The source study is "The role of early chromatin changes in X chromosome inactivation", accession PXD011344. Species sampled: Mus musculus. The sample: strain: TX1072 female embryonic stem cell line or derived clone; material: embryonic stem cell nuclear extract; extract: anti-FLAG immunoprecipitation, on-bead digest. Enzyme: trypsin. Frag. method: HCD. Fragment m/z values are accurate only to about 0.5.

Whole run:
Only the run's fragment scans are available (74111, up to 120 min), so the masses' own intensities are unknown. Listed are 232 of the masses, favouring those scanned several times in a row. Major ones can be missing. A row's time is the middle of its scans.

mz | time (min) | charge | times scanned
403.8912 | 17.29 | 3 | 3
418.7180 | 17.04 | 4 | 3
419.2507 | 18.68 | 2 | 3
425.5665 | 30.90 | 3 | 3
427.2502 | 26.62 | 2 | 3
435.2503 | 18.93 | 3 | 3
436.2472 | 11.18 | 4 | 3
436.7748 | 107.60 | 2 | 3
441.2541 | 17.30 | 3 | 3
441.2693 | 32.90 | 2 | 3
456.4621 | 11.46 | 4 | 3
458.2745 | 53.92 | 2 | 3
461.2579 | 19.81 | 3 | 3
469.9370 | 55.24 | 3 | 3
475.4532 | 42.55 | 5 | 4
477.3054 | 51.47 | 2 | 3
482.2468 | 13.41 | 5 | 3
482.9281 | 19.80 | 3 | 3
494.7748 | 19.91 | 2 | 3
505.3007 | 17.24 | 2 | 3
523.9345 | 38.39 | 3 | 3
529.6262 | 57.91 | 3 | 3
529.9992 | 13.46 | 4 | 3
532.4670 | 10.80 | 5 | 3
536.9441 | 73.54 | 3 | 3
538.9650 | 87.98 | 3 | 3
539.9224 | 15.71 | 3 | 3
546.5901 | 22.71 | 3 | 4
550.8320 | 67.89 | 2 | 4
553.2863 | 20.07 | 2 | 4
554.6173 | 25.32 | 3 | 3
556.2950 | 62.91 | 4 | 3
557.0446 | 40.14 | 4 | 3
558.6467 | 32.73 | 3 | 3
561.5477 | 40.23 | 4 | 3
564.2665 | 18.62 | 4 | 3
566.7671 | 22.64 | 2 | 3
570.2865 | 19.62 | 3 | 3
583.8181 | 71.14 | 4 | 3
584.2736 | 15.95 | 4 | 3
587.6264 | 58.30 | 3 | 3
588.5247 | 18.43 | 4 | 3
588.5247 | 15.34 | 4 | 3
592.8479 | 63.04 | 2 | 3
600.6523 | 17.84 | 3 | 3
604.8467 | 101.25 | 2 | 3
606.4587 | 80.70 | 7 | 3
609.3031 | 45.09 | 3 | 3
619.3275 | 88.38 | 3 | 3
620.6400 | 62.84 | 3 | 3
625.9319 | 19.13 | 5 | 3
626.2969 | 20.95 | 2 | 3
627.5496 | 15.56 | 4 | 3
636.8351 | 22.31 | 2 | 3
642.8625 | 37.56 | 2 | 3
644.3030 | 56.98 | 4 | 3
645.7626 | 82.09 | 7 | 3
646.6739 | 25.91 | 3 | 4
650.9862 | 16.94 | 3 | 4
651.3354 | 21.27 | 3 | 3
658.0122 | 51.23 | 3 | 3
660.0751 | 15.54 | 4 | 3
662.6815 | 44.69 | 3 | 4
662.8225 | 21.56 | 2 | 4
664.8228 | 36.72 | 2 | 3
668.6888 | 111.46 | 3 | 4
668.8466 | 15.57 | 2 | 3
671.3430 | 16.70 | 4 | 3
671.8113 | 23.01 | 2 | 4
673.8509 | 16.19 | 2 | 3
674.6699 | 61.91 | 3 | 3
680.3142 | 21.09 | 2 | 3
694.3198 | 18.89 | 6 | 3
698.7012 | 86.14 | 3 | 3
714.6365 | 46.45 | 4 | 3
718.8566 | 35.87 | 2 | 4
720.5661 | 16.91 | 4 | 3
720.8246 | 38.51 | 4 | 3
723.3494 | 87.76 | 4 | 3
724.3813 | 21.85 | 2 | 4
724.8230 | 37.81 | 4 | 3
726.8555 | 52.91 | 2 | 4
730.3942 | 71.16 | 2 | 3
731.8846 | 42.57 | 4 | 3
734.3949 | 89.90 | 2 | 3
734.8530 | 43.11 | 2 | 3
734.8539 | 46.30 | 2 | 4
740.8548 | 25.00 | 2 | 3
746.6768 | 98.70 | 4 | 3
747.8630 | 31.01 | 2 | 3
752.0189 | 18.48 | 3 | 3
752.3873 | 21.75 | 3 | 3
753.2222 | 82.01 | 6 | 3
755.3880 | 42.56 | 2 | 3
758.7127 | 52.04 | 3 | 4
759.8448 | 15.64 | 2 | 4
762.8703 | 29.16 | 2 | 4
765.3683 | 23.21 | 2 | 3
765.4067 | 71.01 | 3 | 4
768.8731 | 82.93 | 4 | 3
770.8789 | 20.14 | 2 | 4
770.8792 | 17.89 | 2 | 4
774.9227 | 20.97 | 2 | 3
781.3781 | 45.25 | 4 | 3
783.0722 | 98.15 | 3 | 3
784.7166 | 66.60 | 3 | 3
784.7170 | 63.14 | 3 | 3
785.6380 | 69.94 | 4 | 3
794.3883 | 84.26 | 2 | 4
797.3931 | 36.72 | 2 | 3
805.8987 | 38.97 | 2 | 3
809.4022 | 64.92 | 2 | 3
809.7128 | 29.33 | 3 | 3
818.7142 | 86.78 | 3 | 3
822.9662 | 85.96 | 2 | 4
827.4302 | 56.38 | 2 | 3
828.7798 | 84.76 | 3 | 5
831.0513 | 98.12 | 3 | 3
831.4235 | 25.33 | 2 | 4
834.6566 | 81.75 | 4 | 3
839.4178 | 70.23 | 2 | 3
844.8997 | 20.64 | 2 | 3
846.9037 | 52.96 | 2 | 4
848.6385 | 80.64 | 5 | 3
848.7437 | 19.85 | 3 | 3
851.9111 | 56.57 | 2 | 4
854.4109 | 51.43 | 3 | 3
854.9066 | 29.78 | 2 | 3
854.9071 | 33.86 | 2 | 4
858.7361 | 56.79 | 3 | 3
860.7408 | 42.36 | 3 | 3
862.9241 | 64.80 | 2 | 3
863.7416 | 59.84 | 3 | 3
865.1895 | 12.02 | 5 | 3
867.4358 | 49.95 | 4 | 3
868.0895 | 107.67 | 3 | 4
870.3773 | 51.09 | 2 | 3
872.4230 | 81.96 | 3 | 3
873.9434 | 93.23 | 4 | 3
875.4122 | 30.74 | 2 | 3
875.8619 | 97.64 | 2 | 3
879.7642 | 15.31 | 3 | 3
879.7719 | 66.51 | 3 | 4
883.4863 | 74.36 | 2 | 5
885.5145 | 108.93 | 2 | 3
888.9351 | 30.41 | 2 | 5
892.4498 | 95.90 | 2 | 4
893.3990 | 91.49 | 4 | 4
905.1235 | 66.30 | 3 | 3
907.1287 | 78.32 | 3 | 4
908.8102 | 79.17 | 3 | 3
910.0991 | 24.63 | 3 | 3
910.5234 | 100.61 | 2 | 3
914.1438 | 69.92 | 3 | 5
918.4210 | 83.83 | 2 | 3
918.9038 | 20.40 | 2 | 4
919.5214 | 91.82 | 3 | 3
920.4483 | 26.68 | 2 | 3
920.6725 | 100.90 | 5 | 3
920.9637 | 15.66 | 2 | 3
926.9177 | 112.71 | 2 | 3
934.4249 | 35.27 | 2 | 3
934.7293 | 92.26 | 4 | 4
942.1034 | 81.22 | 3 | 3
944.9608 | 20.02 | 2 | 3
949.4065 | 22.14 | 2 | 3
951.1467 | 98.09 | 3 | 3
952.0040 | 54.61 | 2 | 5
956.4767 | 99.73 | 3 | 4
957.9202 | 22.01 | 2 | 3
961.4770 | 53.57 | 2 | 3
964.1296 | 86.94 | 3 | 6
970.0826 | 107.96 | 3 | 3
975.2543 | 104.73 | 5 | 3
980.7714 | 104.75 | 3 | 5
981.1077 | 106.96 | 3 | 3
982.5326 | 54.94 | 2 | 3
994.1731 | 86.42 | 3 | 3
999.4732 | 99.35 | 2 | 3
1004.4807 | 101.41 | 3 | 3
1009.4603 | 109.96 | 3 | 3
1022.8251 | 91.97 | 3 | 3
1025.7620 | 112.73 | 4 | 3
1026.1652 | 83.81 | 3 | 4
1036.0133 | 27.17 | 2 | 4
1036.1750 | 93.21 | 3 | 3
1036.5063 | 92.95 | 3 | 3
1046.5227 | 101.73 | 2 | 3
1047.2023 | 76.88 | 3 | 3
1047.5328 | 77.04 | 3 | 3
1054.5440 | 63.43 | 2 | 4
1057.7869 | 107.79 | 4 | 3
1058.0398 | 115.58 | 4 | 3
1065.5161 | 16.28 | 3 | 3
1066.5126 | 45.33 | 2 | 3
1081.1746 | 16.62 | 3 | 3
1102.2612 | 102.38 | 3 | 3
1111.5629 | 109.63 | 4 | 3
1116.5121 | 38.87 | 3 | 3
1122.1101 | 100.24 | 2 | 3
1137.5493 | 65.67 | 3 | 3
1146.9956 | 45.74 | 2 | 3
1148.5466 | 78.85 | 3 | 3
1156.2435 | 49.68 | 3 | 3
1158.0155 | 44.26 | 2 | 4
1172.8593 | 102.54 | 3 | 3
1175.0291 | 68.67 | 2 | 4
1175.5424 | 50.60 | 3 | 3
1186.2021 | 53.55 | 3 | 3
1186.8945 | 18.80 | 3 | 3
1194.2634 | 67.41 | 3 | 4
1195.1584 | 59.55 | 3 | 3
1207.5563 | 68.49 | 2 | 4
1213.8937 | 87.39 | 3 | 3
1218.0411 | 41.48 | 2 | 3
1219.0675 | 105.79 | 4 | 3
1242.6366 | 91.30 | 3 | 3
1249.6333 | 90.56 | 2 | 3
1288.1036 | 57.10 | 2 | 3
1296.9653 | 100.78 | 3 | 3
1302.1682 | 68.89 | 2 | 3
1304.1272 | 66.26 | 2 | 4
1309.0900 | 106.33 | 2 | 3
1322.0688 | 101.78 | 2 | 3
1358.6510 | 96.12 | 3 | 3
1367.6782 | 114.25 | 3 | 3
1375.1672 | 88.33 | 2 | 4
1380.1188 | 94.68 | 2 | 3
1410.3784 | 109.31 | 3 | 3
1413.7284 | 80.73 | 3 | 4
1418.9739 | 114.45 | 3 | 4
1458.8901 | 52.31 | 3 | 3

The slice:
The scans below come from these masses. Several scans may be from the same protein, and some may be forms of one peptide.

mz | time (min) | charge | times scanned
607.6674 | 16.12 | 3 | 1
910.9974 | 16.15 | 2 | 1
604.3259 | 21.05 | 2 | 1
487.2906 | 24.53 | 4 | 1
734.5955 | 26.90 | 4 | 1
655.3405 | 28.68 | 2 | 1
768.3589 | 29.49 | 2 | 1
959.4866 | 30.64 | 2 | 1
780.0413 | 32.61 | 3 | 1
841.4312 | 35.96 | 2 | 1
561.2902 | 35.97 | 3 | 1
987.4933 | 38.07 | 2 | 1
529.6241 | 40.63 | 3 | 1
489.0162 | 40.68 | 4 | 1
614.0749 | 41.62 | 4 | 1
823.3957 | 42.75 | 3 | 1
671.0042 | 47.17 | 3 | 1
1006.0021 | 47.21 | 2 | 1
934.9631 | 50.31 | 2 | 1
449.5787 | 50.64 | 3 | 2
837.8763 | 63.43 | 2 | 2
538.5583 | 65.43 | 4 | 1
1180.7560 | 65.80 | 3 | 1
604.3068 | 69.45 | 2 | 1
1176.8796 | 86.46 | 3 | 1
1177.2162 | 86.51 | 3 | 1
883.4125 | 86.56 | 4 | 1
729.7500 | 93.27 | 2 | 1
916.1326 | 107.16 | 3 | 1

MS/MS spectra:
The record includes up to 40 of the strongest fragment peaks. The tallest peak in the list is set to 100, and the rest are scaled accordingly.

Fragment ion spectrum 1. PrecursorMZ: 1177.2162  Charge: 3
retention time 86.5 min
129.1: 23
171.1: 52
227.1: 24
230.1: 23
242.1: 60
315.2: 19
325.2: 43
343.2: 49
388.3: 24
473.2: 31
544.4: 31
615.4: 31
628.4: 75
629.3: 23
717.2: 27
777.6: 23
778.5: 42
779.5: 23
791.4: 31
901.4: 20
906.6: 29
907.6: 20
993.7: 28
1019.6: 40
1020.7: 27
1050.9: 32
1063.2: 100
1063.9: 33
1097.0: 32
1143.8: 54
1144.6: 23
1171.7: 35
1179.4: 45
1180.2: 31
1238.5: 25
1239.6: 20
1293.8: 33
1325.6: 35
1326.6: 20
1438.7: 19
Possible sequences:
- LGATPEMDEDLAWDSDN(+0.98)DSSSSSVLQYAGVLKK (35%)
- LGATPEMDEDLAWDSDNDSSSSSVLQYAGVLKK picked at isotope +1 (30%)
- LGATPEMDEDLAWDSDNDSSSSSVLQ(+0.98)YAGVLKK (15%)
Peak identities (first sequence): {"1063.2": "y29(3+)", "242.1": "b3", "1143.8": "y21(2+)", "171.1": "b2", "343.2": "b4", "1179.4": "y22(2+)", "325.2": "b4-H2O", "778.5": "y7", "1019.6": "y9", "1293.8": "y24(2+)", "1050.9": "y20(2+)", "1097.0": "y30(3+)", "544.4": "y5", "615.4": "y6", "906.6": "y8", "993.7": "y19(2+)", "1020.7": "y9 isotope", "388.3": "y3", "777.6": "y15(2+)", "779.5": "y7 isotope", "129.1": "y1-H2O", "907.6": "y8 isotope", "315.2": "a4"}

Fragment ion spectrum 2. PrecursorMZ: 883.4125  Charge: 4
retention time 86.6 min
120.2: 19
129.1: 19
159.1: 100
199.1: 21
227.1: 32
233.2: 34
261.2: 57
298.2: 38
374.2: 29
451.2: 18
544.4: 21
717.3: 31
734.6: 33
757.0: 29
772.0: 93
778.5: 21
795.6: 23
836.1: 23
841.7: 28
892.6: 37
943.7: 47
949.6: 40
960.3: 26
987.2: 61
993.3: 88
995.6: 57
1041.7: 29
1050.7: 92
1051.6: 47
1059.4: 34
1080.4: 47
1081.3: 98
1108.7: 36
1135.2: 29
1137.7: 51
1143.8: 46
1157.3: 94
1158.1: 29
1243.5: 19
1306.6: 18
Possible sequences:
- LGATPEMDEDLAWDSDN(+0.98)DSSSSSVLQYAGVLKK picked at isotope +1 (40%)
- LGATPEMDEDLAWDSDNDSSSSSVLQ(+0.98)YAGVLKK picked at isotope +1 (40%)
- LGATPEMDEDLAWDSDNDSSSSSVLQYAGVLKK picked at isotope +2 (10%)
Peak identities (first sequence): {"159.1": "imm(W)", "1050.7": "y20(2+)", "993.3": "y19(2+)", "1143.8": "y21(2+)", "892.6": "y17(2+)", "1059.4": "b10", "1135.2": "y21-H2O(2+)", "544.4": "y5", "778.5": "y7", "1243.5": "b12", "129.1": "y1-H2O"}

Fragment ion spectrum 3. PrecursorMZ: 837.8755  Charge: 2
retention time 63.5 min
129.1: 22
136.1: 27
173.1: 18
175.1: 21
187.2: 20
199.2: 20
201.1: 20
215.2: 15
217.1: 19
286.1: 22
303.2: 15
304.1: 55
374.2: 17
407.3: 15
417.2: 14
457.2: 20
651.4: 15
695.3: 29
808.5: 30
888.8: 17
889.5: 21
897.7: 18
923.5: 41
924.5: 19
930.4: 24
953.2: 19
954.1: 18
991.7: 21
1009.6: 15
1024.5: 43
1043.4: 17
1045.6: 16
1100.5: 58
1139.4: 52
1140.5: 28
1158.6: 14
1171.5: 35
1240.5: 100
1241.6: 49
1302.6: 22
Possible sequences:
- FSSITDTDICNAMTR (99%)
Peak identities: {"1240.5": "y11", "304.1": "b3-H2O", "1139.4": "y10", "1241.6": "y11 isotope", "1024.5": "y9", "923.5": "y8", "808.5": "y7", "695.3": "y6", "1140.5": "y10 isotope", "175.1": "y1", "924.5": "y8 isotope", "217.1": "b2-H2O", "407.3": "y3", "651.4": "b6", "417.2": "b4-H2O"}

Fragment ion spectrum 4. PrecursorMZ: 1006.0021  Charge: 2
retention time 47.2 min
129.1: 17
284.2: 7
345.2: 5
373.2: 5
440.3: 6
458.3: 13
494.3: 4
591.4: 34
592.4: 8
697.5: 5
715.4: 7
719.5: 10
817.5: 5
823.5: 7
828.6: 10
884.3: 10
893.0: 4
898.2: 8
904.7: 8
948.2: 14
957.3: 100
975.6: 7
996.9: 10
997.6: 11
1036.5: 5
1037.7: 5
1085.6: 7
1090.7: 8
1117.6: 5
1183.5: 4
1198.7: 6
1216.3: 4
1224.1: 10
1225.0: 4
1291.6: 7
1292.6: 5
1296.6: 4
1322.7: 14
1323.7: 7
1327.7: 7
Possible sequences:
- SEKLKELFDYS(+79.97)PPLHK (99%)
Peak identities: {"957.3": "p-H3PO4(2+)", "591.4": "y5", "129.1": "y1-H2O", "1322.7": "b11-H3PO4", "458.3": "b4", "884.3": "b15-H3PO4(2+)", "828.6": "b7", "996.9": "p-H2O(2+)", "1090.7": "b9", "898.2": "y14(2+)", "975.6": "b8", "715.4": "b6", "1085.6": "y9-H3PO4", "1323.7": "b11-H3PO4 isotope", "1327.7": "y11-H3PO4", "284.2": "y2", "823.5": "y7-H3PO4", "440.3": "b4-H2O", "1198.7": "y10-H3PO4", "1036.5": "y8", "345.2": "b3", "697.5": "b6-H2O", "1183.5": "y9", "494.3": "y4", "1296.6": "y10"}

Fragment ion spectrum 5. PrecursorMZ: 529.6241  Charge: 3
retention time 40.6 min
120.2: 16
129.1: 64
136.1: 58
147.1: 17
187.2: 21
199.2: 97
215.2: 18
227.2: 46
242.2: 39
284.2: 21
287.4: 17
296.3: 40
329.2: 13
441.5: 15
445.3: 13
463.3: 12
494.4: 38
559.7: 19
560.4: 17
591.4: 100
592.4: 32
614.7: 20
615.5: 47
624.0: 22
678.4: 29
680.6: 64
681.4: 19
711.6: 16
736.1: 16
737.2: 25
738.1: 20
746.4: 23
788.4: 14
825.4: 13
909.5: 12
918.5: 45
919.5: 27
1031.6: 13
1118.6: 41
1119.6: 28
Relative to scan 4, the neutral mass is about 424.14 Da lighter. Shared peaks include scan 4's y2, y4 and y5.
Possible sequences:
- LKELFDYSPPLHK (99%)
Peak identities: {"591.4": "y5", "199.2": "y3(2+)", "129.1": "y1-H2O", "136.1": "imm(Y)", "227.2": "y6(3+)", "296.3": "y5(2+)", "242.2": "b2", "494.4": "y4", "592.4": "y5 isotope", "678.4": "y6", "746.4": "b6", "284.2": "y2", "147.1": "y1", "120.2": "imm(F)", "909.5": "b7"}

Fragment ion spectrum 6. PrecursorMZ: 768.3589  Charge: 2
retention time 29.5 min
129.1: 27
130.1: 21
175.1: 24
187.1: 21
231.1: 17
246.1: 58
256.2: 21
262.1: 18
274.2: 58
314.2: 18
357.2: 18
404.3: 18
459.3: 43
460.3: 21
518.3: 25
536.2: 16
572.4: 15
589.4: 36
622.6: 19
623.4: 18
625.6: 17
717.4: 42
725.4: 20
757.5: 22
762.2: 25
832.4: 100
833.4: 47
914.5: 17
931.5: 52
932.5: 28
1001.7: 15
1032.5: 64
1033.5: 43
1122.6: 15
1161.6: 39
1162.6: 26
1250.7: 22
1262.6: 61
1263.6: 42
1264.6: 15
Possible sequences:
- SWTETVDQANAASR (99%)
Peak identities: {"832.4": "y8", "1032.5": "y10", "1262.6": "y12", "274.2": "b2", "246.1": "a2", "931.5": "y9", "833.4": "y8 isotope", "1033.5": "y10 isotope", "1263.6": "y12 isotope", "717.4": "y7", "1161.6": "y11", "589.4": "y6", "932.5": "y9 isotope", "1162.6": "y11 isotope", "518.3": "y5", "175.1": "y1", "256.2": "b2-H2O", "357.2": "b3-H2O", "262.1": "y2", "404.3": "y4", "914.5": "y9-NH3", "572.4": "y11-H2O(2+) or y6-NH3"}

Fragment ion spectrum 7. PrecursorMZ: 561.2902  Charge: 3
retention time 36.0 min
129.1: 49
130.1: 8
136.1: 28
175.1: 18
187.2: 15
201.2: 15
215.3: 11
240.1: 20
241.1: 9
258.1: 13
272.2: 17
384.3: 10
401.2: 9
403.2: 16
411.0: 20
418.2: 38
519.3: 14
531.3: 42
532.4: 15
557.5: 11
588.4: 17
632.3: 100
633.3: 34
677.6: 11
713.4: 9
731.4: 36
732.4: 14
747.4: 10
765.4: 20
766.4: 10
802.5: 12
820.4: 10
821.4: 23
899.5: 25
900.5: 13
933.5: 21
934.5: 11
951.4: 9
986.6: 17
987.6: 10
Possible sequences:
- EQYFKSPAVTLNER (99%)
Peak identities: {"632.3": "y5", "531.3": "y4", "418.2": "y3", "731.4": "y6", "633.3": "y5 isotope", "136.1": "imm(Y)", "899.5": "y8", "933.5": "b8-H2O", "240.1": "b2-H2O", "765.4": "b6-H2O", "175.1": "y1", "986.6": "y9", "403.2": "b3-H2O", "532.4": "y4 isotope", "732.4": "y6 isotope", "258.1": "b2", "900.5": "y8 isotope", "802.5": "y7", "934.5": "b8-H2O isotope", "987.6": "y9 isotope", "401.2": "y3-NH3", "951.4": "b8"}

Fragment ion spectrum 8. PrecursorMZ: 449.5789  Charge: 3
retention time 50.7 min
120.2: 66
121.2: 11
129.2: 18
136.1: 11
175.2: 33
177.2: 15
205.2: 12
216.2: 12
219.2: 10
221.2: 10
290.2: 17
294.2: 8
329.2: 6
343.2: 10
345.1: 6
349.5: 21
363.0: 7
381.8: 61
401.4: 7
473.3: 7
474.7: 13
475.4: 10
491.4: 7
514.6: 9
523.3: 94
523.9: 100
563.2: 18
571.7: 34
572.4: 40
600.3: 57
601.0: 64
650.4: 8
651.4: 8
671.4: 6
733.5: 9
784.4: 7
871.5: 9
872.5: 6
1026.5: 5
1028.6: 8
Possible sequences:
- FGPPFLIREDR (99%)
Peak identities: {"523.3": "y8(2+)", "120.2": "imm(F)", "381.8": "y9(3+)", "600.3": "y10(2+)", "571.7": "y9(2+)", "175.2": "y1", "349.5": "y8(3+)", "290.2": "y2", "177.2": "a2", "474.7": "y7(2+)", "205.2": "b2", "514.6": "y8-H2O(2+)", "1028.6": "y8-NH3", "401.4": "y6(2+)", "784.4": "y6-NH3", "671.4": "y5-NH3", "345.1": "y5(2+)"}

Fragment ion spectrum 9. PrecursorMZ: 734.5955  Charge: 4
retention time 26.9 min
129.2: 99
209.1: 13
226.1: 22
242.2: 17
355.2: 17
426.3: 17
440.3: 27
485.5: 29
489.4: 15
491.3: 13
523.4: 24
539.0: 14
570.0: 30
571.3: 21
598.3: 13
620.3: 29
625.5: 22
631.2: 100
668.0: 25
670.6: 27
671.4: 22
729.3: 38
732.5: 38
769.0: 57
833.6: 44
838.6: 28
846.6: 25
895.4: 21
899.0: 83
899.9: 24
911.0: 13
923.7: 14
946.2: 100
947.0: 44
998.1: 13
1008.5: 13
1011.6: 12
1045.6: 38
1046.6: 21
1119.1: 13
Possible sequences: unknown

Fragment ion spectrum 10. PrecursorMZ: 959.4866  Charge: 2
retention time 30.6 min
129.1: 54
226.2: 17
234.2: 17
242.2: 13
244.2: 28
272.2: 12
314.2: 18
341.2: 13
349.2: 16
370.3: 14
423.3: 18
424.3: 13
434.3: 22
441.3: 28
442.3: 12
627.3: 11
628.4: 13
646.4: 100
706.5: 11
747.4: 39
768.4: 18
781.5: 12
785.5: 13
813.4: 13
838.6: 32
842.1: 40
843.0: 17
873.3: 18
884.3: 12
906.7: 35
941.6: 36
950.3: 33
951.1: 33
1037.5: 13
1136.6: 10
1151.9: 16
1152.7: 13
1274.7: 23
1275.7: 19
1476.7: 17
Possible sequences:
- KPDQGKILSCNQKEDSK (90%)
Peak identities: {"129.1": "y1-H2O", "950.3": "p-H2O(2+)", "441.3": "a4", "226.2": "b2", "234.2": "y2", "349.2": "y3", "785.5": "b14(2+)", "341.2": "b3"}

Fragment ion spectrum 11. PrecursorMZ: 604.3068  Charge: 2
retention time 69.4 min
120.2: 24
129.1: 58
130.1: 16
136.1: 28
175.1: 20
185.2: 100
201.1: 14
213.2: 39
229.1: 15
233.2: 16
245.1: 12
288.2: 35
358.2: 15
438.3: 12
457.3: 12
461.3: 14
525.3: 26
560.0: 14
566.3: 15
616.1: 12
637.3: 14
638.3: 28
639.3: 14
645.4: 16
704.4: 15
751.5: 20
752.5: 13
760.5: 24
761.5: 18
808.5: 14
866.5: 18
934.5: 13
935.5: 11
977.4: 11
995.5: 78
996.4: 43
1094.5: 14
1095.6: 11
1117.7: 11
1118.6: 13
Possible sequences:
- LVEDILSGCKM (99%)
Peak identities: {"185.2": "a2", "995.5": "y9", "996.4": "y9 isotope", "213.2": "b2", "638.3": "y6", "525.3": "y5", "751.5": "y7", "866.5": "y8", "639.3": "y6 isotope", "1094.5": "y10", "752.5": "y7 isotope", "438.3": "y4", "457.3": "b4", "977.4": "y9-H2O", "1095.6": "y10 isotope"}

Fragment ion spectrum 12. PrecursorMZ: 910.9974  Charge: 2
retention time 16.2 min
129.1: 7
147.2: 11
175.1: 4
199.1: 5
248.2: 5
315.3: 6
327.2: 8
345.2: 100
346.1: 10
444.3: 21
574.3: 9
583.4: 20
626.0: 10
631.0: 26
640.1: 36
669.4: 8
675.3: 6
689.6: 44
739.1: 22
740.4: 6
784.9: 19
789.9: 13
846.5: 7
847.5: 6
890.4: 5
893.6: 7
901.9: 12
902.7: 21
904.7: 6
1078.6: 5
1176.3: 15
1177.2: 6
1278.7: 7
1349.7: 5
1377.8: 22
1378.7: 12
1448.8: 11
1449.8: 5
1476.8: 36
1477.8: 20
Possible sequences:
- AAALAHREEESLVVPTK (99%)
Peak identities: {"345.2": "y3", "689.6": "b13(2+)", "640.1": "b12(2+)", "1476.8": "b14", "631.0": "b12-H2O(2+)", "739.1": "b14(2+) or y13-H2O(2+)", "1377.8": "b13", "444.3": "y4", "583.4": "b11(2+)", "901.9": "p-H2O(2+)", "1378.7": "b13 isotope", "1448.8": "a14", "147.2": "y1", "574.3": "b11-H2O(2+)", "129.1": "y1-H2O", "1278.7": "b12", "248.2": "y2", "1349.7": "a13", "1078.6": "b10"}

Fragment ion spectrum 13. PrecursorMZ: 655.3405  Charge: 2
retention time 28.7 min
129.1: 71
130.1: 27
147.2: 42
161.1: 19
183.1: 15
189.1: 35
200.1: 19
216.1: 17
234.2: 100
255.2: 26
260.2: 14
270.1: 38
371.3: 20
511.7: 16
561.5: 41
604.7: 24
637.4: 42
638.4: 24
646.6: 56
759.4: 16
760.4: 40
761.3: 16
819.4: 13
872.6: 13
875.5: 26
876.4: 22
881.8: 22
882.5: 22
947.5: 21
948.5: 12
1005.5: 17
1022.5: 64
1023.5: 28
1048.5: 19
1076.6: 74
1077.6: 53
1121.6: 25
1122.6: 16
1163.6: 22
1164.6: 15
Possible sequences:
- TSVFDRLGAESK (99%)
Peak identities: {"234.2": "y2", "1076.6": "b10", "129.1": "y1-H2O", "1022.5": "y9", "646.6": "p-H2O(2+)", "1077.6": "b10 isotope", "147.2": "y1", "561.5": "y10(2+)", "760.4": "y7", "270.1": "b3-H2O", "189.1": "b2", "1023.5": "y9 isotope", "875.5": "y8", "1121.6": "y10", "1163.6": "b11", "947.5": "b9", "1048.5": "a10", "161.1": "a2", "1005.5": "y9-NH3", "216.1": "y2-H2O", "511.7": "y9(2+)", "1122.6": "y10 isotope", "761.3": "y7 isotope", "1164.6": "b11 isotope", "260.2": "a3", "819.4": "b7", "948.5": "b9 isotope"}

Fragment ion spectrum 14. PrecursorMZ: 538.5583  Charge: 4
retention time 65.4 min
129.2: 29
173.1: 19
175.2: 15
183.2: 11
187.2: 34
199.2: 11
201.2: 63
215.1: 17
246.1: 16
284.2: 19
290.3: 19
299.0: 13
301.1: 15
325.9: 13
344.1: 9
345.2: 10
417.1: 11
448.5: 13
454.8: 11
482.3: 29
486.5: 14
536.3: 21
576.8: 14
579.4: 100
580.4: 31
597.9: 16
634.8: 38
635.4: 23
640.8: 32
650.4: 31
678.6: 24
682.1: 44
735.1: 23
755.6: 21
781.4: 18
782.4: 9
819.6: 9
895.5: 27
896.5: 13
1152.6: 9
Possible sequences:
- LSTLVKFPLSGLNMAPHVAR (99%)
Peak identities: {"579.4": "y5", "201.2": "b2", "682.1": "y13(2+)", "650.4": "y6", "580.4": "y5 isotope", "482.3": "y4", "895.5": "y8", "755.6": "y14(2+)", "290.3": "y5(2+)", "173.1": "a2 or y3(2+)", "284.2": "b3-H2O", "781.4": "y7", "246.1": "y2", "175.2": "y1", "576.8": "y11(2+)", "448.5": "y8(2+)", "325.9": "y6(2+)", "896.5": "y8 isotope", "183.2": "b2-H2O", "345.2": "y3", "1152.6": "y11", "819.6": "y15(2+)", "782.4": "y7 isotope"}

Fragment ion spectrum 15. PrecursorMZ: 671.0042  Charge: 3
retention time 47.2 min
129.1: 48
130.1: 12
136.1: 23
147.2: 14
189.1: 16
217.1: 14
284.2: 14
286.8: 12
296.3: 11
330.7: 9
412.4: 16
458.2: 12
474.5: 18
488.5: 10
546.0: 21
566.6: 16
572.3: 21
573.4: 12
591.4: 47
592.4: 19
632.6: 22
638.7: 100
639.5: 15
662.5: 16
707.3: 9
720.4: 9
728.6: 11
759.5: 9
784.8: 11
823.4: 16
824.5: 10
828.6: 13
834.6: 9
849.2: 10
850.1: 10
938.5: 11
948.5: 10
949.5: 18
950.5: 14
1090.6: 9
The same neutral mass as scan 4, at another charge and at about the same time. Recurring here: scan 4's b4, b7, b9, y2 and y5.
Possible sequences:
- SEKLKELFDYS(+79.97)PPLHK (99%)
Peak identities: {"638.7": "p-H3PO4(3+)", "129.1": "y1-H2O", "591.4": "y5", "136.1": "imm(Y)", "546.0": "b9(2+)", "412.4": "y7-H3PO4(2+)", "823.4": "y7-H3PO4", "189.1": "a2", "147.2": "y1", "217.1": "b2", "284.2": "y2", "828.6": "b7", "458.2": "b4", "728.6": "y12-H3PO4(2+)", "938.5": "y8-H3PO4", "296.3": "y5(2+)", "849.2": "y14-H3PO4(2+)", "488.5": "b8(2+)", "824.5": "y7-H3PO4 isotope", "330.7": "y6-H3PO4(2+)", "759.5": "b12(2+)", "1090.6": "b9"}

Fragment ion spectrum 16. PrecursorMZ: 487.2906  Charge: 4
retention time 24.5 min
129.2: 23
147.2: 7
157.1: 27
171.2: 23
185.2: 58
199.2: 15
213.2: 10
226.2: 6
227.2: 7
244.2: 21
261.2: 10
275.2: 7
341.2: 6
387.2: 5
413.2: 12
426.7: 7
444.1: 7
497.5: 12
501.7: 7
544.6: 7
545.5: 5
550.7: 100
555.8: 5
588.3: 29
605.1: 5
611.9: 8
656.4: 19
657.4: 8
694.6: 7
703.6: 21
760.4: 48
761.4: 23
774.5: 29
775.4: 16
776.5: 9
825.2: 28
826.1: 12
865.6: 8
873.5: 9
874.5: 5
Possible sequences:
- LALPSRPGLEKKPDSLPK (99%)
Peak identities: {"550.7": "y15(3+)", "185.2": "b2", "588.3": "y16(3+)", "774.5": "b8-H2O", "825.2": "y15(2+)", "157.1": "a2", "129.2": "y1-H2O", "244.2": "y2", "656.4": "y6", "775.4": "b8-H2O isotope", "657.4": "y6 isotope", "611.9": "y17(3+)", "227.2": "y2-NH3", "694.6": "b13(2+)", "147.2": "y1", "226.2": "y2-H2O"}

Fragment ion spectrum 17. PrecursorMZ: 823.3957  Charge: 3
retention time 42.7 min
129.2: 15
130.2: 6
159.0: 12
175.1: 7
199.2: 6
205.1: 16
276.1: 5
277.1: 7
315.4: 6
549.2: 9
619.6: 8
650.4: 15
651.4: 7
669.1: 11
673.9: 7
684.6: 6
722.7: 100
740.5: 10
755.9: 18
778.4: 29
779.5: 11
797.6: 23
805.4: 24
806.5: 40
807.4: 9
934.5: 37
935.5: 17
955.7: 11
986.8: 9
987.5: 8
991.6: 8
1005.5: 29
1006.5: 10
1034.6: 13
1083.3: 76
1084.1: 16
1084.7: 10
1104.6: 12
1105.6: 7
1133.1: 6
Possible sequences:
- FEDQASEKGSWVVAGVQTSGETR (99%)
Peak identities: {"934.5": "y9", "778.4": "y7", "1005.5": "y10", "650.4": "y6", "159.0": "imm(W)", "1104.6": "y11", "779.5": "y7 isotope", "1006.5": "y10 isotope", "549.2": "y5", "987.5": "y10-H2O", "651.4": "y6 isotope", "175.1": "y1", "673.9": "b12-H2O(2+)", "1105.6": "y11 isotope", "277.1": "b2", "276.1": "y2"}

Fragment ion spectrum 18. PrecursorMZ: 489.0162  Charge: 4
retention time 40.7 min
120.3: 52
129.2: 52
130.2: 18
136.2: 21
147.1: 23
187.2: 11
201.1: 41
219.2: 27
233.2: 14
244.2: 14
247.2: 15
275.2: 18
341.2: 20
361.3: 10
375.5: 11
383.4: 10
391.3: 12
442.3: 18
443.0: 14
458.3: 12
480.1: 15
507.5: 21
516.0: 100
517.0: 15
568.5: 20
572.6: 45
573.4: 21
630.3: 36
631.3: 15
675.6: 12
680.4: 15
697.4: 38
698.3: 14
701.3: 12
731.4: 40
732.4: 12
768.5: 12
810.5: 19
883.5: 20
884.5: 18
Possible sequences:
- DLKPENLLFDENHKLK (90%)
Peak identities: {"516.0": "y8(2+)", "129.2": "y1-H2O", "120.3": "imm(F)", "572.6": "y9(2+)", "201.1": "a2", "697.4": "b6", "147.1": "y1", "883.5": "y7", "810.5": "b7", "442.3": "y7(2+)", "680.4": "b6-NH3", "698.3": "b6 isotope", "768.5": "y6"}

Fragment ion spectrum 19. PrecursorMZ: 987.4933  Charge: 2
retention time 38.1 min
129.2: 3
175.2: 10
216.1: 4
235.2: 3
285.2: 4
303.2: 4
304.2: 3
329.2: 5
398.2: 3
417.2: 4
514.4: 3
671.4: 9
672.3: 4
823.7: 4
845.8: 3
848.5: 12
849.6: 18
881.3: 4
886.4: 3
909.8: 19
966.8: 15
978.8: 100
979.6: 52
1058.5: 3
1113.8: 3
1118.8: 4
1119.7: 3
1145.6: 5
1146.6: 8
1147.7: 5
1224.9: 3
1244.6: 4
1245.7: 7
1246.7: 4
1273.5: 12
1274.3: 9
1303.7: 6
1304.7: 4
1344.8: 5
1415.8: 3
Possible sequences:
- GSAQSQAVVSSQ(+0.98)NEALLGAR (20%)
- GSAQSQAVVSSQN(+0.98)EALLGAR (20%)
Peak identities (first sequence): {"978.8": "p-H2O(2+)", "175.2": "y1", "1146.6": "y11", "1147.7": "y11 isotope", "1344.8": "y13", "216.1": "b3", "303.2": "y3", "285.2": "y3-H2O", "1415.8": "y14", "398.2": "y4-H2O"}

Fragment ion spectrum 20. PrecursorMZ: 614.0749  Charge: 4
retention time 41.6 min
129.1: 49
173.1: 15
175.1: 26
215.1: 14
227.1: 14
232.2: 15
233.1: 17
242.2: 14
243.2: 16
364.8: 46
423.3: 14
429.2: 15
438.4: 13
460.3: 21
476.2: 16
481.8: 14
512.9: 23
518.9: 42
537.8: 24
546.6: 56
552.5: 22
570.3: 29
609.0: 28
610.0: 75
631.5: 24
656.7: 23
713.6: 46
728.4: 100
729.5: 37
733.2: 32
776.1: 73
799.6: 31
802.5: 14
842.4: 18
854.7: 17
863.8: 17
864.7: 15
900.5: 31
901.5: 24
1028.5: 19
Possible sequences:
- KEVERFDVATHLQTAPELVDR (99%)
Peak identities: {"728.4": "y6", "713.6": "b12(2+)", "364.8": "y6(2+)", "518.9": "b13(3+)", "729.5": "y6 isotope", "733.2": "y19(3+)", "900.5": "y8", "799.6": "y7", "175.1": "y1", "537.8": "b9(2+)", "631.5": "y5 or y11-NH3(2+)", "656.7": "b11(2+) or y17(3+)", "552.5": "b14(3+)", "1028.5": "y9", "863.8": "b15(2+)", "854.7": "b15-H2O(2+)", "476.2": "b12(3+)", "438.4": "b11(3+)"}

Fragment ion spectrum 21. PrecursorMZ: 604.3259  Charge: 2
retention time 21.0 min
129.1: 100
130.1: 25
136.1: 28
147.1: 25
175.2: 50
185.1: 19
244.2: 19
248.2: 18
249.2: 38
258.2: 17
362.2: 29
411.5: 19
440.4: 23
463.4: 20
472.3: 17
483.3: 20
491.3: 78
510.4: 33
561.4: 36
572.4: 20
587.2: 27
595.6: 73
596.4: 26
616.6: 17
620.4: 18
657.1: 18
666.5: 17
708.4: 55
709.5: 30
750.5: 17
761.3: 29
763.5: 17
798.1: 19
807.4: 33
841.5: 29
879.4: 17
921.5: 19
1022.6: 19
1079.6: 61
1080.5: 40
Possible sequences:
- KGTNVFGSLER (99%)
Peak identities: {"595.6": "p-H2O(2+)", "1079.6": "y10", "708.4": "y6", "175.2": "y1", "1080.5": "y10 isotope", "561.4": "y5", "807.4": "y7", "709.5": "y6 isotope", "483.3": "b5-NH3", "1022.6": "y9", "921.5": "y8", "763.5": "a8", "472.3": "a5"}

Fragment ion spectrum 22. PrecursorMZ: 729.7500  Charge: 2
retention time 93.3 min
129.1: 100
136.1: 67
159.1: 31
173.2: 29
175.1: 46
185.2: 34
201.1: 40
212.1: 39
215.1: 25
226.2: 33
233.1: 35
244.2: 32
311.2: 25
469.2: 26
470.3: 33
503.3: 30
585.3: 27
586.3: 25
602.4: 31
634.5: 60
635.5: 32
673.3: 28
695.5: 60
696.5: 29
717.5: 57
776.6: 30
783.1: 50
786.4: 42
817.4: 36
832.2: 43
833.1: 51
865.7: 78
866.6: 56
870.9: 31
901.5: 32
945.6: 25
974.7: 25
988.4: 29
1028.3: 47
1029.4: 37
Possible sequences: unidentified

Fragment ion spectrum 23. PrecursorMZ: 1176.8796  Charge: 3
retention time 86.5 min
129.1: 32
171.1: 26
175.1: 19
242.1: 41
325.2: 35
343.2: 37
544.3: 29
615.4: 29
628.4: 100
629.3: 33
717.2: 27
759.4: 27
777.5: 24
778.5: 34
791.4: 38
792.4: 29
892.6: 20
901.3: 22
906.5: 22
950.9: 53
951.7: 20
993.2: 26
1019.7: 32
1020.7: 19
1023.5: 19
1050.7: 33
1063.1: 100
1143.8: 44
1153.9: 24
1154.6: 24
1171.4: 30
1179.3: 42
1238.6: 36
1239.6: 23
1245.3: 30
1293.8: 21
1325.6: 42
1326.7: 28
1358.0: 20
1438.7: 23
Possible sequences:
- LGATPEMDEDLAWDSDNDSSSSSVLQYAGVLKK (90%)
Peak identities: {"1063.1": "y29(3+)", "1143.8": "y21(2+)", "1179.3": "y22(2+)", "242.1": "b3", "343.2": "b4", "325.2": "b4-H2O", "778.5": "y7", "1050.7": "y20(2+)", "1019.7": "y9", "129.1": "y1-H2O", "615.4": "y6", "544.3": "y5", "171.1": "b2", "993.2": "y19(2+)", "1153.9": "b22-H2O(2+) or b22-NH3(2+)", "777.5": "y15(2+)", "906.5": "y8", "1358.0": "y25(2+)", "1020.7": "y9 isotope"}

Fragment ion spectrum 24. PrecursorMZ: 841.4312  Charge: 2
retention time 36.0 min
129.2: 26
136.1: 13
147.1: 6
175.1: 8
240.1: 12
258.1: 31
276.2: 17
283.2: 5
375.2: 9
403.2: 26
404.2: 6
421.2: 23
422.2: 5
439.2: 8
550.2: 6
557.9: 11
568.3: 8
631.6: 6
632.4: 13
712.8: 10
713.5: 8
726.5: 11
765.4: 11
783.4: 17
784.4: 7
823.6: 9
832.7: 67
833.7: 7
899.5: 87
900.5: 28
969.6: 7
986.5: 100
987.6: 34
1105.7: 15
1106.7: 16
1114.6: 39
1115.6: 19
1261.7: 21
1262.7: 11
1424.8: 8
The same neutral mass as scan 7, in a different charge state and at about the same time. Shared peaks include that scan's b2, y1, y5, y8 and y9.
Possible sequences:
- EQYFKSPAVTLNER (99%)
Peak identities: {"986.5": "y9", "899.5": "y8", "832.7": "p-H2O(2+)", "1114.6": "y10", "987.6": "y9 isotope", "258.1": "b2", "900.5": "y8 isotope", "403.2": "b3-H2O", "421.2": "b3", "1261.7": "y11", "1115.6": "y10 isotope", "783.4": "b6", "136.1": "imm(Y)", "632.4": "y5", "240.1": "b2-H2O", "765.4": "b6-H2O", "1262.7": "y11 isotope", "557.9": "y10(2+)", "712.8": "y12(2+)", "175.1": "y1", "1424.8": "y12", "568.3": "b4", "969.6": "y9-NH3", "550.2": "b4-H2O", "631.6": "y11(2+)", "422.2": "b3 isotope"}

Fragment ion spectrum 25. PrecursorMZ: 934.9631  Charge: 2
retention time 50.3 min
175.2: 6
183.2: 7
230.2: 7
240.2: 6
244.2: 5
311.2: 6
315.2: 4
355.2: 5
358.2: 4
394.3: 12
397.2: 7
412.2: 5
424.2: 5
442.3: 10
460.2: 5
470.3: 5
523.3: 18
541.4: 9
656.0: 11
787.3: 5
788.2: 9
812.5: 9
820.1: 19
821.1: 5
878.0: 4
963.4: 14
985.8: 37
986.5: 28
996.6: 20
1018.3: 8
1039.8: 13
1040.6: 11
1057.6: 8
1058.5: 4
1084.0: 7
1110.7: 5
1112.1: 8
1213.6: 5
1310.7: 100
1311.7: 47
Possible sequences:
- AATESVPCNPSPLQGELR (90%)
Peak identities: {"1310.7": "y12", "1311.7": "y12 isotope", "996.6": "y9", "1040.6": "b11-NH3", "656.0": "y12(2+)", "442.3": "b5-H2O", "541.4": "b6-H2O", "812.5": "y7", "1057.6": "b11", "175.2": "y1", "1110.7": "y10", "355.2": "b4-H2O", "244.2": "b3", "460.2": "b5", "1213.6": "y11", "1058.5": "b11 isotope"}

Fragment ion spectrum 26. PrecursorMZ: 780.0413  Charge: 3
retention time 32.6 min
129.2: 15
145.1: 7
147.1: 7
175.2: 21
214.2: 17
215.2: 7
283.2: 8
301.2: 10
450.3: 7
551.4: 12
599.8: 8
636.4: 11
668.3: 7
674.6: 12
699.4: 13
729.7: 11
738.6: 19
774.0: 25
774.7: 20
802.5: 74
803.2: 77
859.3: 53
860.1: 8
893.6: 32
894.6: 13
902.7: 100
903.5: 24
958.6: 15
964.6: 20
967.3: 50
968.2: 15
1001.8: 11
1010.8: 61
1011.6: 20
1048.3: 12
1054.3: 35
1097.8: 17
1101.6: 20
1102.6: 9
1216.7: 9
Possible sequences:
- GSSSSESLGAQMDHAGTVSVFKR (99%)
Peak identities: {"902.7": "y17(2+)", "802.5": "y15(2+) or b17(2+)", "1010.8": "y19(2+)", "859.3": "y16(2+)", "967.3": "y18(2+)", "1054.3": "y20(2+)", "893.6": "y8", "774.0": "y14(2+)", "175.2": "y1", "1101.6": "y10", "964.6": "y9", "738.6": "y13(2+)", "214.2": "b3-H2O", "1097.8": "y21(2+)", "894.6": "y8 isotope", "674.6": "y12(2+)", "551.4": "y10(2+)", "1001.8": "y19-H2O(2+)", "636.4": "y5", "301.2": "b4-H2O", "1102.6": "y10 isotope", "1216.7": "y11", "145.1": "b2", "668.3": "y19-H2O(3+)", "450.3": "y3"}

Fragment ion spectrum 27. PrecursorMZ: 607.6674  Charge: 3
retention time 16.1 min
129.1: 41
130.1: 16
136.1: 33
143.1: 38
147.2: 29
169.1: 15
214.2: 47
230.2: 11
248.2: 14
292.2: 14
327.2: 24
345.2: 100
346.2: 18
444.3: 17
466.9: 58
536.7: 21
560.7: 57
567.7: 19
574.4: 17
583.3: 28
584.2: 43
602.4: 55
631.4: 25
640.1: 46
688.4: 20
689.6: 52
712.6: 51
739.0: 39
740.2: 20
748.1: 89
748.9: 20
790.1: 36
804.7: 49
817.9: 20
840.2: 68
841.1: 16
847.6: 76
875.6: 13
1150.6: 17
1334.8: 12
Same neutral mass as scan 12, in a different charge state and at about the same time. Recurring here: scan 12's b11(2+), b12(2+), b13(2+), y1, y2, y3 and y4.
Possible sequences:
- AAALAHREEESLVVPTK (99%)
Peak identities: {"345.2": "y3", "748.1": "y13(2+)", "840.2": "y15(2+)", "560.7": "y15(3+)", "689.6": "b13(2+)", "712.6": "y12(2+)", "804.7": "y14(2+)", "214.2": "b3", "640.1": "b12(2+)", "584.2": "y16(3+)", "129.1": "y1-H2O", "739.0": "b14(2+)", "143.1": "b2", "147.2": "y1", "583.3": "b11(2+)", "327.2": "b4", "536.7": "y14(3+)", "444.3": "y4", "574.4": "b11-H2O(2+)", "248.2": "y2", "875.6": "y16(2+)", "230.2": "y2-H2O"}

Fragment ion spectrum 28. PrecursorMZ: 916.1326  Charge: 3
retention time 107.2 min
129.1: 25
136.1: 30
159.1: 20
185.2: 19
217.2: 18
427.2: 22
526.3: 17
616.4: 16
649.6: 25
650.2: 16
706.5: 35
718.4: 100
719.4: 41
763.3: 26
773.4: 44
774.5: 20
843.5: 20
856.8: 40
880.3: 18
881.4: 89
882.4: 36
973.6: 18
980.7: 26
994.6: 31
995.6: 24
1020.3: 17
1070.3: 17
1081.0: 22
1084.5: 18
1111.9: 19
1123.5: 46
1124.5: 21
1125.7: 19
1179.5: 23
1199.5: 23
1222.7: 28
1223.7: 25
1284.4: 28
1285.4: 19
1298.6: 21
Possible sequences:
- MVAEEGGVPAEEVILVELYPNGFQR (90%)
Peak identities: {"718.4": "y6", "881.4": "y7", "1123.5": "y9", "773.4": "b8", "719.4": "y6 isotope", "882.4": "y7 isotope", "706.5": "b14(2+)", "994.6": "y8", "136.1": "imm(Y)", "1222.7": "y10 or b23(2+)", "763.3": "b15(2+)", "995.6": "y8 isotope", "1199.5": "b12", "1298.6": "b13", "1124.5": "y9 isotope", "650.2": "b13(2+)"}

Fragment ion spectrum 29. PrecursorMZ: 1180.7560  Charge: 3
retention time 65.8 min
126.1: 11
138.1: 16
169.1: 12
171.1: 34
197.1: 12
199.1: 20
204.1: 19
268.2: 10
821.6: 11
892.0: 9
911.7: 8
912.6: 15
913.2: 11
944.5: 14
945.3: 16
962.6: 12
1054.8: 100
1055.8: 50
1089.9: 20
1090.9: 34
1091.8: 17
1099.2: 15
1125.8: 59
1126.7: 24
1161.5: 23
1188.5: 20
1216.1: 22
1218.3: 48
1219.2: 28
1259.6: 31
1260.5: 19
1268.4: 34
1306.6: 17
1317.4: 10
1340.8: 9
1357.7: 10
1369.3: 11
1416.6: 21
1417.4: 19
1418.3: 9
Possible sequences: none found

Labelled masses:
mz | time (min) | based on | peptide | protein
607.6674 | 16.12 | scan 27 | AAALAHREEESLVVPTK | Uncharacterized protein C19orf47 homolog (Q8R3Y5)
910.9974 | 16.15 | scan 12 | AAALAHREEESLVVPTK | Uncharacterized protein C19orf47 homolog (Q8R3Y5)
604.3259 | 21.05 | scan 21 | KGTNVFGSLER | Melk
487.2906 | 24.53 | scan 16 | LALPSRPGLEKKPDSLPK | Uncharacterized protein C19orf47 homolog (Q8R3Y5) (or a close relative)
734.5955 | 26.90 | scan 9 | unknown | -
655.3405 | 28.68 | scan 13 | TSVFDRLGAESK | Uncharacterized protein C19orf47 homolog (Q8R3Y5)
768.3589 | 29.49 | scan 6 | SWTETVDQANAASR | Armcx4
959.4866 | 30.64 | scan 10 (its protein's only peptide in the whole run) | KPDQGKILSCNQKEDSK | Tex13c1 (rests on one peptide)
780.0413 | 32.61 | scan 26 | GSSSSESLGAQMDHAGTVSVFKR | Uncharacterized protein C19orf47 homolog (Q8R3Y5)
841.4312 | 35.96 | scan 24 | EQYFKSPAVTLNER | Bclaf1
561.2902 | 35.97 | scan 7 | EQYFKSPAVTLNER | Bclaf1
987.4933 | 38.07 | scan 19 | GSAQSQAVVSSQ(+0.98)NEALLGAR (only a guess) | Armcx4, if the peptide is right
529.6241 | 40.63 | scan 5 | LKELFDYSPPLHK | Bclaf1
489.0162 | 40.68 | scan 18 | DLKPENLLFDENHKLK | Melk
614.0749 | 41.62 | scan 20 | KEVERFDVATHLQTAPELVDR | Utp11
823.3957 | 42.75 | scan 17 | FEDQASEKGSWVVAGVQTSGETR | Armcx4
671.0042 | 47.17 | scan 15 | SEKLKELFDYS(+79.97)PPLHK | Bclaf1
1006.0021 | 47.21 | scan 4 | SEKLKELFDYS(+79.97)PPLHK | Bclaf1
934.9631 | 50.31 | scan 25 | AATESVPCNPSPLQGELR | Uncharacterized protein C19orf47 homolog (Q8R3Y5)
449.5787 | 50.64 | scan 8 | FGPPFLIREDR | Usp43
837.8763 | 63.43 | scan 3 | FSSITDTDICNAMTR | Top3b
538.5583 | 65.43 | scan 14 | LSTLVKFPLSGLNMAPHVAR | Usp43
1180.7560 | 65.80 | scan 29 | unknown | -
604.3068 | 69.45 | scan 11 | LVEDILSGCKM | Melk
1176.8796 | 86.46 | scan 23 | LGATPEMDEDLAWDSDNDSSSSSVLQYAGVLKK | Uncharacterized protein C19orf47 homolog (Q8R3Y5)
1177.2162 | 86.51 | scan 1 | LGATPEMDEDLAWDSDN(+0.98)DSSSSSVLQYAGVLKK (only a guess) | Uncharacterized protein C19orf47 homolog (Q8R3Y5), if the peptide is right
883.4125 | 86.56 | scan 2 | LGATPEMDEDLAWDSDN(+0.98)DSSSSSVLQYAGVLKK picked at isotope +1 (uncertain) | Uncharacterized protein C19orf47 homolog (Q8R3Y5)
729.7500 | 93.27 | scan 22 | unknown | -
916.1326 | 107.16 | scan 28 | MVAEEGGVPAEEVILVELYPNGFQR | Usp43

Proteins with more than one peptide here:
- Scans 2, 12, 13, 16, 23, 25, 26 and 27: 6 peptides of Uncharacterized protein C19orf47 homolog (Q8R3Y5). These scans cover residues 105-122, 172-188, 228-239, 255-287, 323-340 and 385-407 of its 413 residues. 1 of the peptides could also come from a close relative. Scan 1 may belong here too.
- Scans 4, 5, 7, 15 and 24: 3 peptides of Bcl-2-associated transcription factor 1 (Bclaf1, Q8K019). These scans cover residues 500-515 and 616-629 of its 919 residues.
- Scans 6 and 17: 2 peptides of Armadillo repeat containing, X-linked 4 (Armcx4, E9PWM3). These scans cover residues 1150-1172 and 1183-1196 of its 2356 residues. Scan 19 may belong here too.
- Scans 8, 14 and 28: 3 peptides of Ubiquitin carboxyl-terminal hydrolase 43 (Usp43, Q8BUM9). These scans cover residues 312-336, 415-425 and 602-621 of its 1132 residues.
- Scans 11, 18 and 21: 3 peptides of Maternal embryonic leucine zipper kinase (Melk, Q61846). These scans cover residues 132-147, 514-524 and 633-643 of its 643 residues.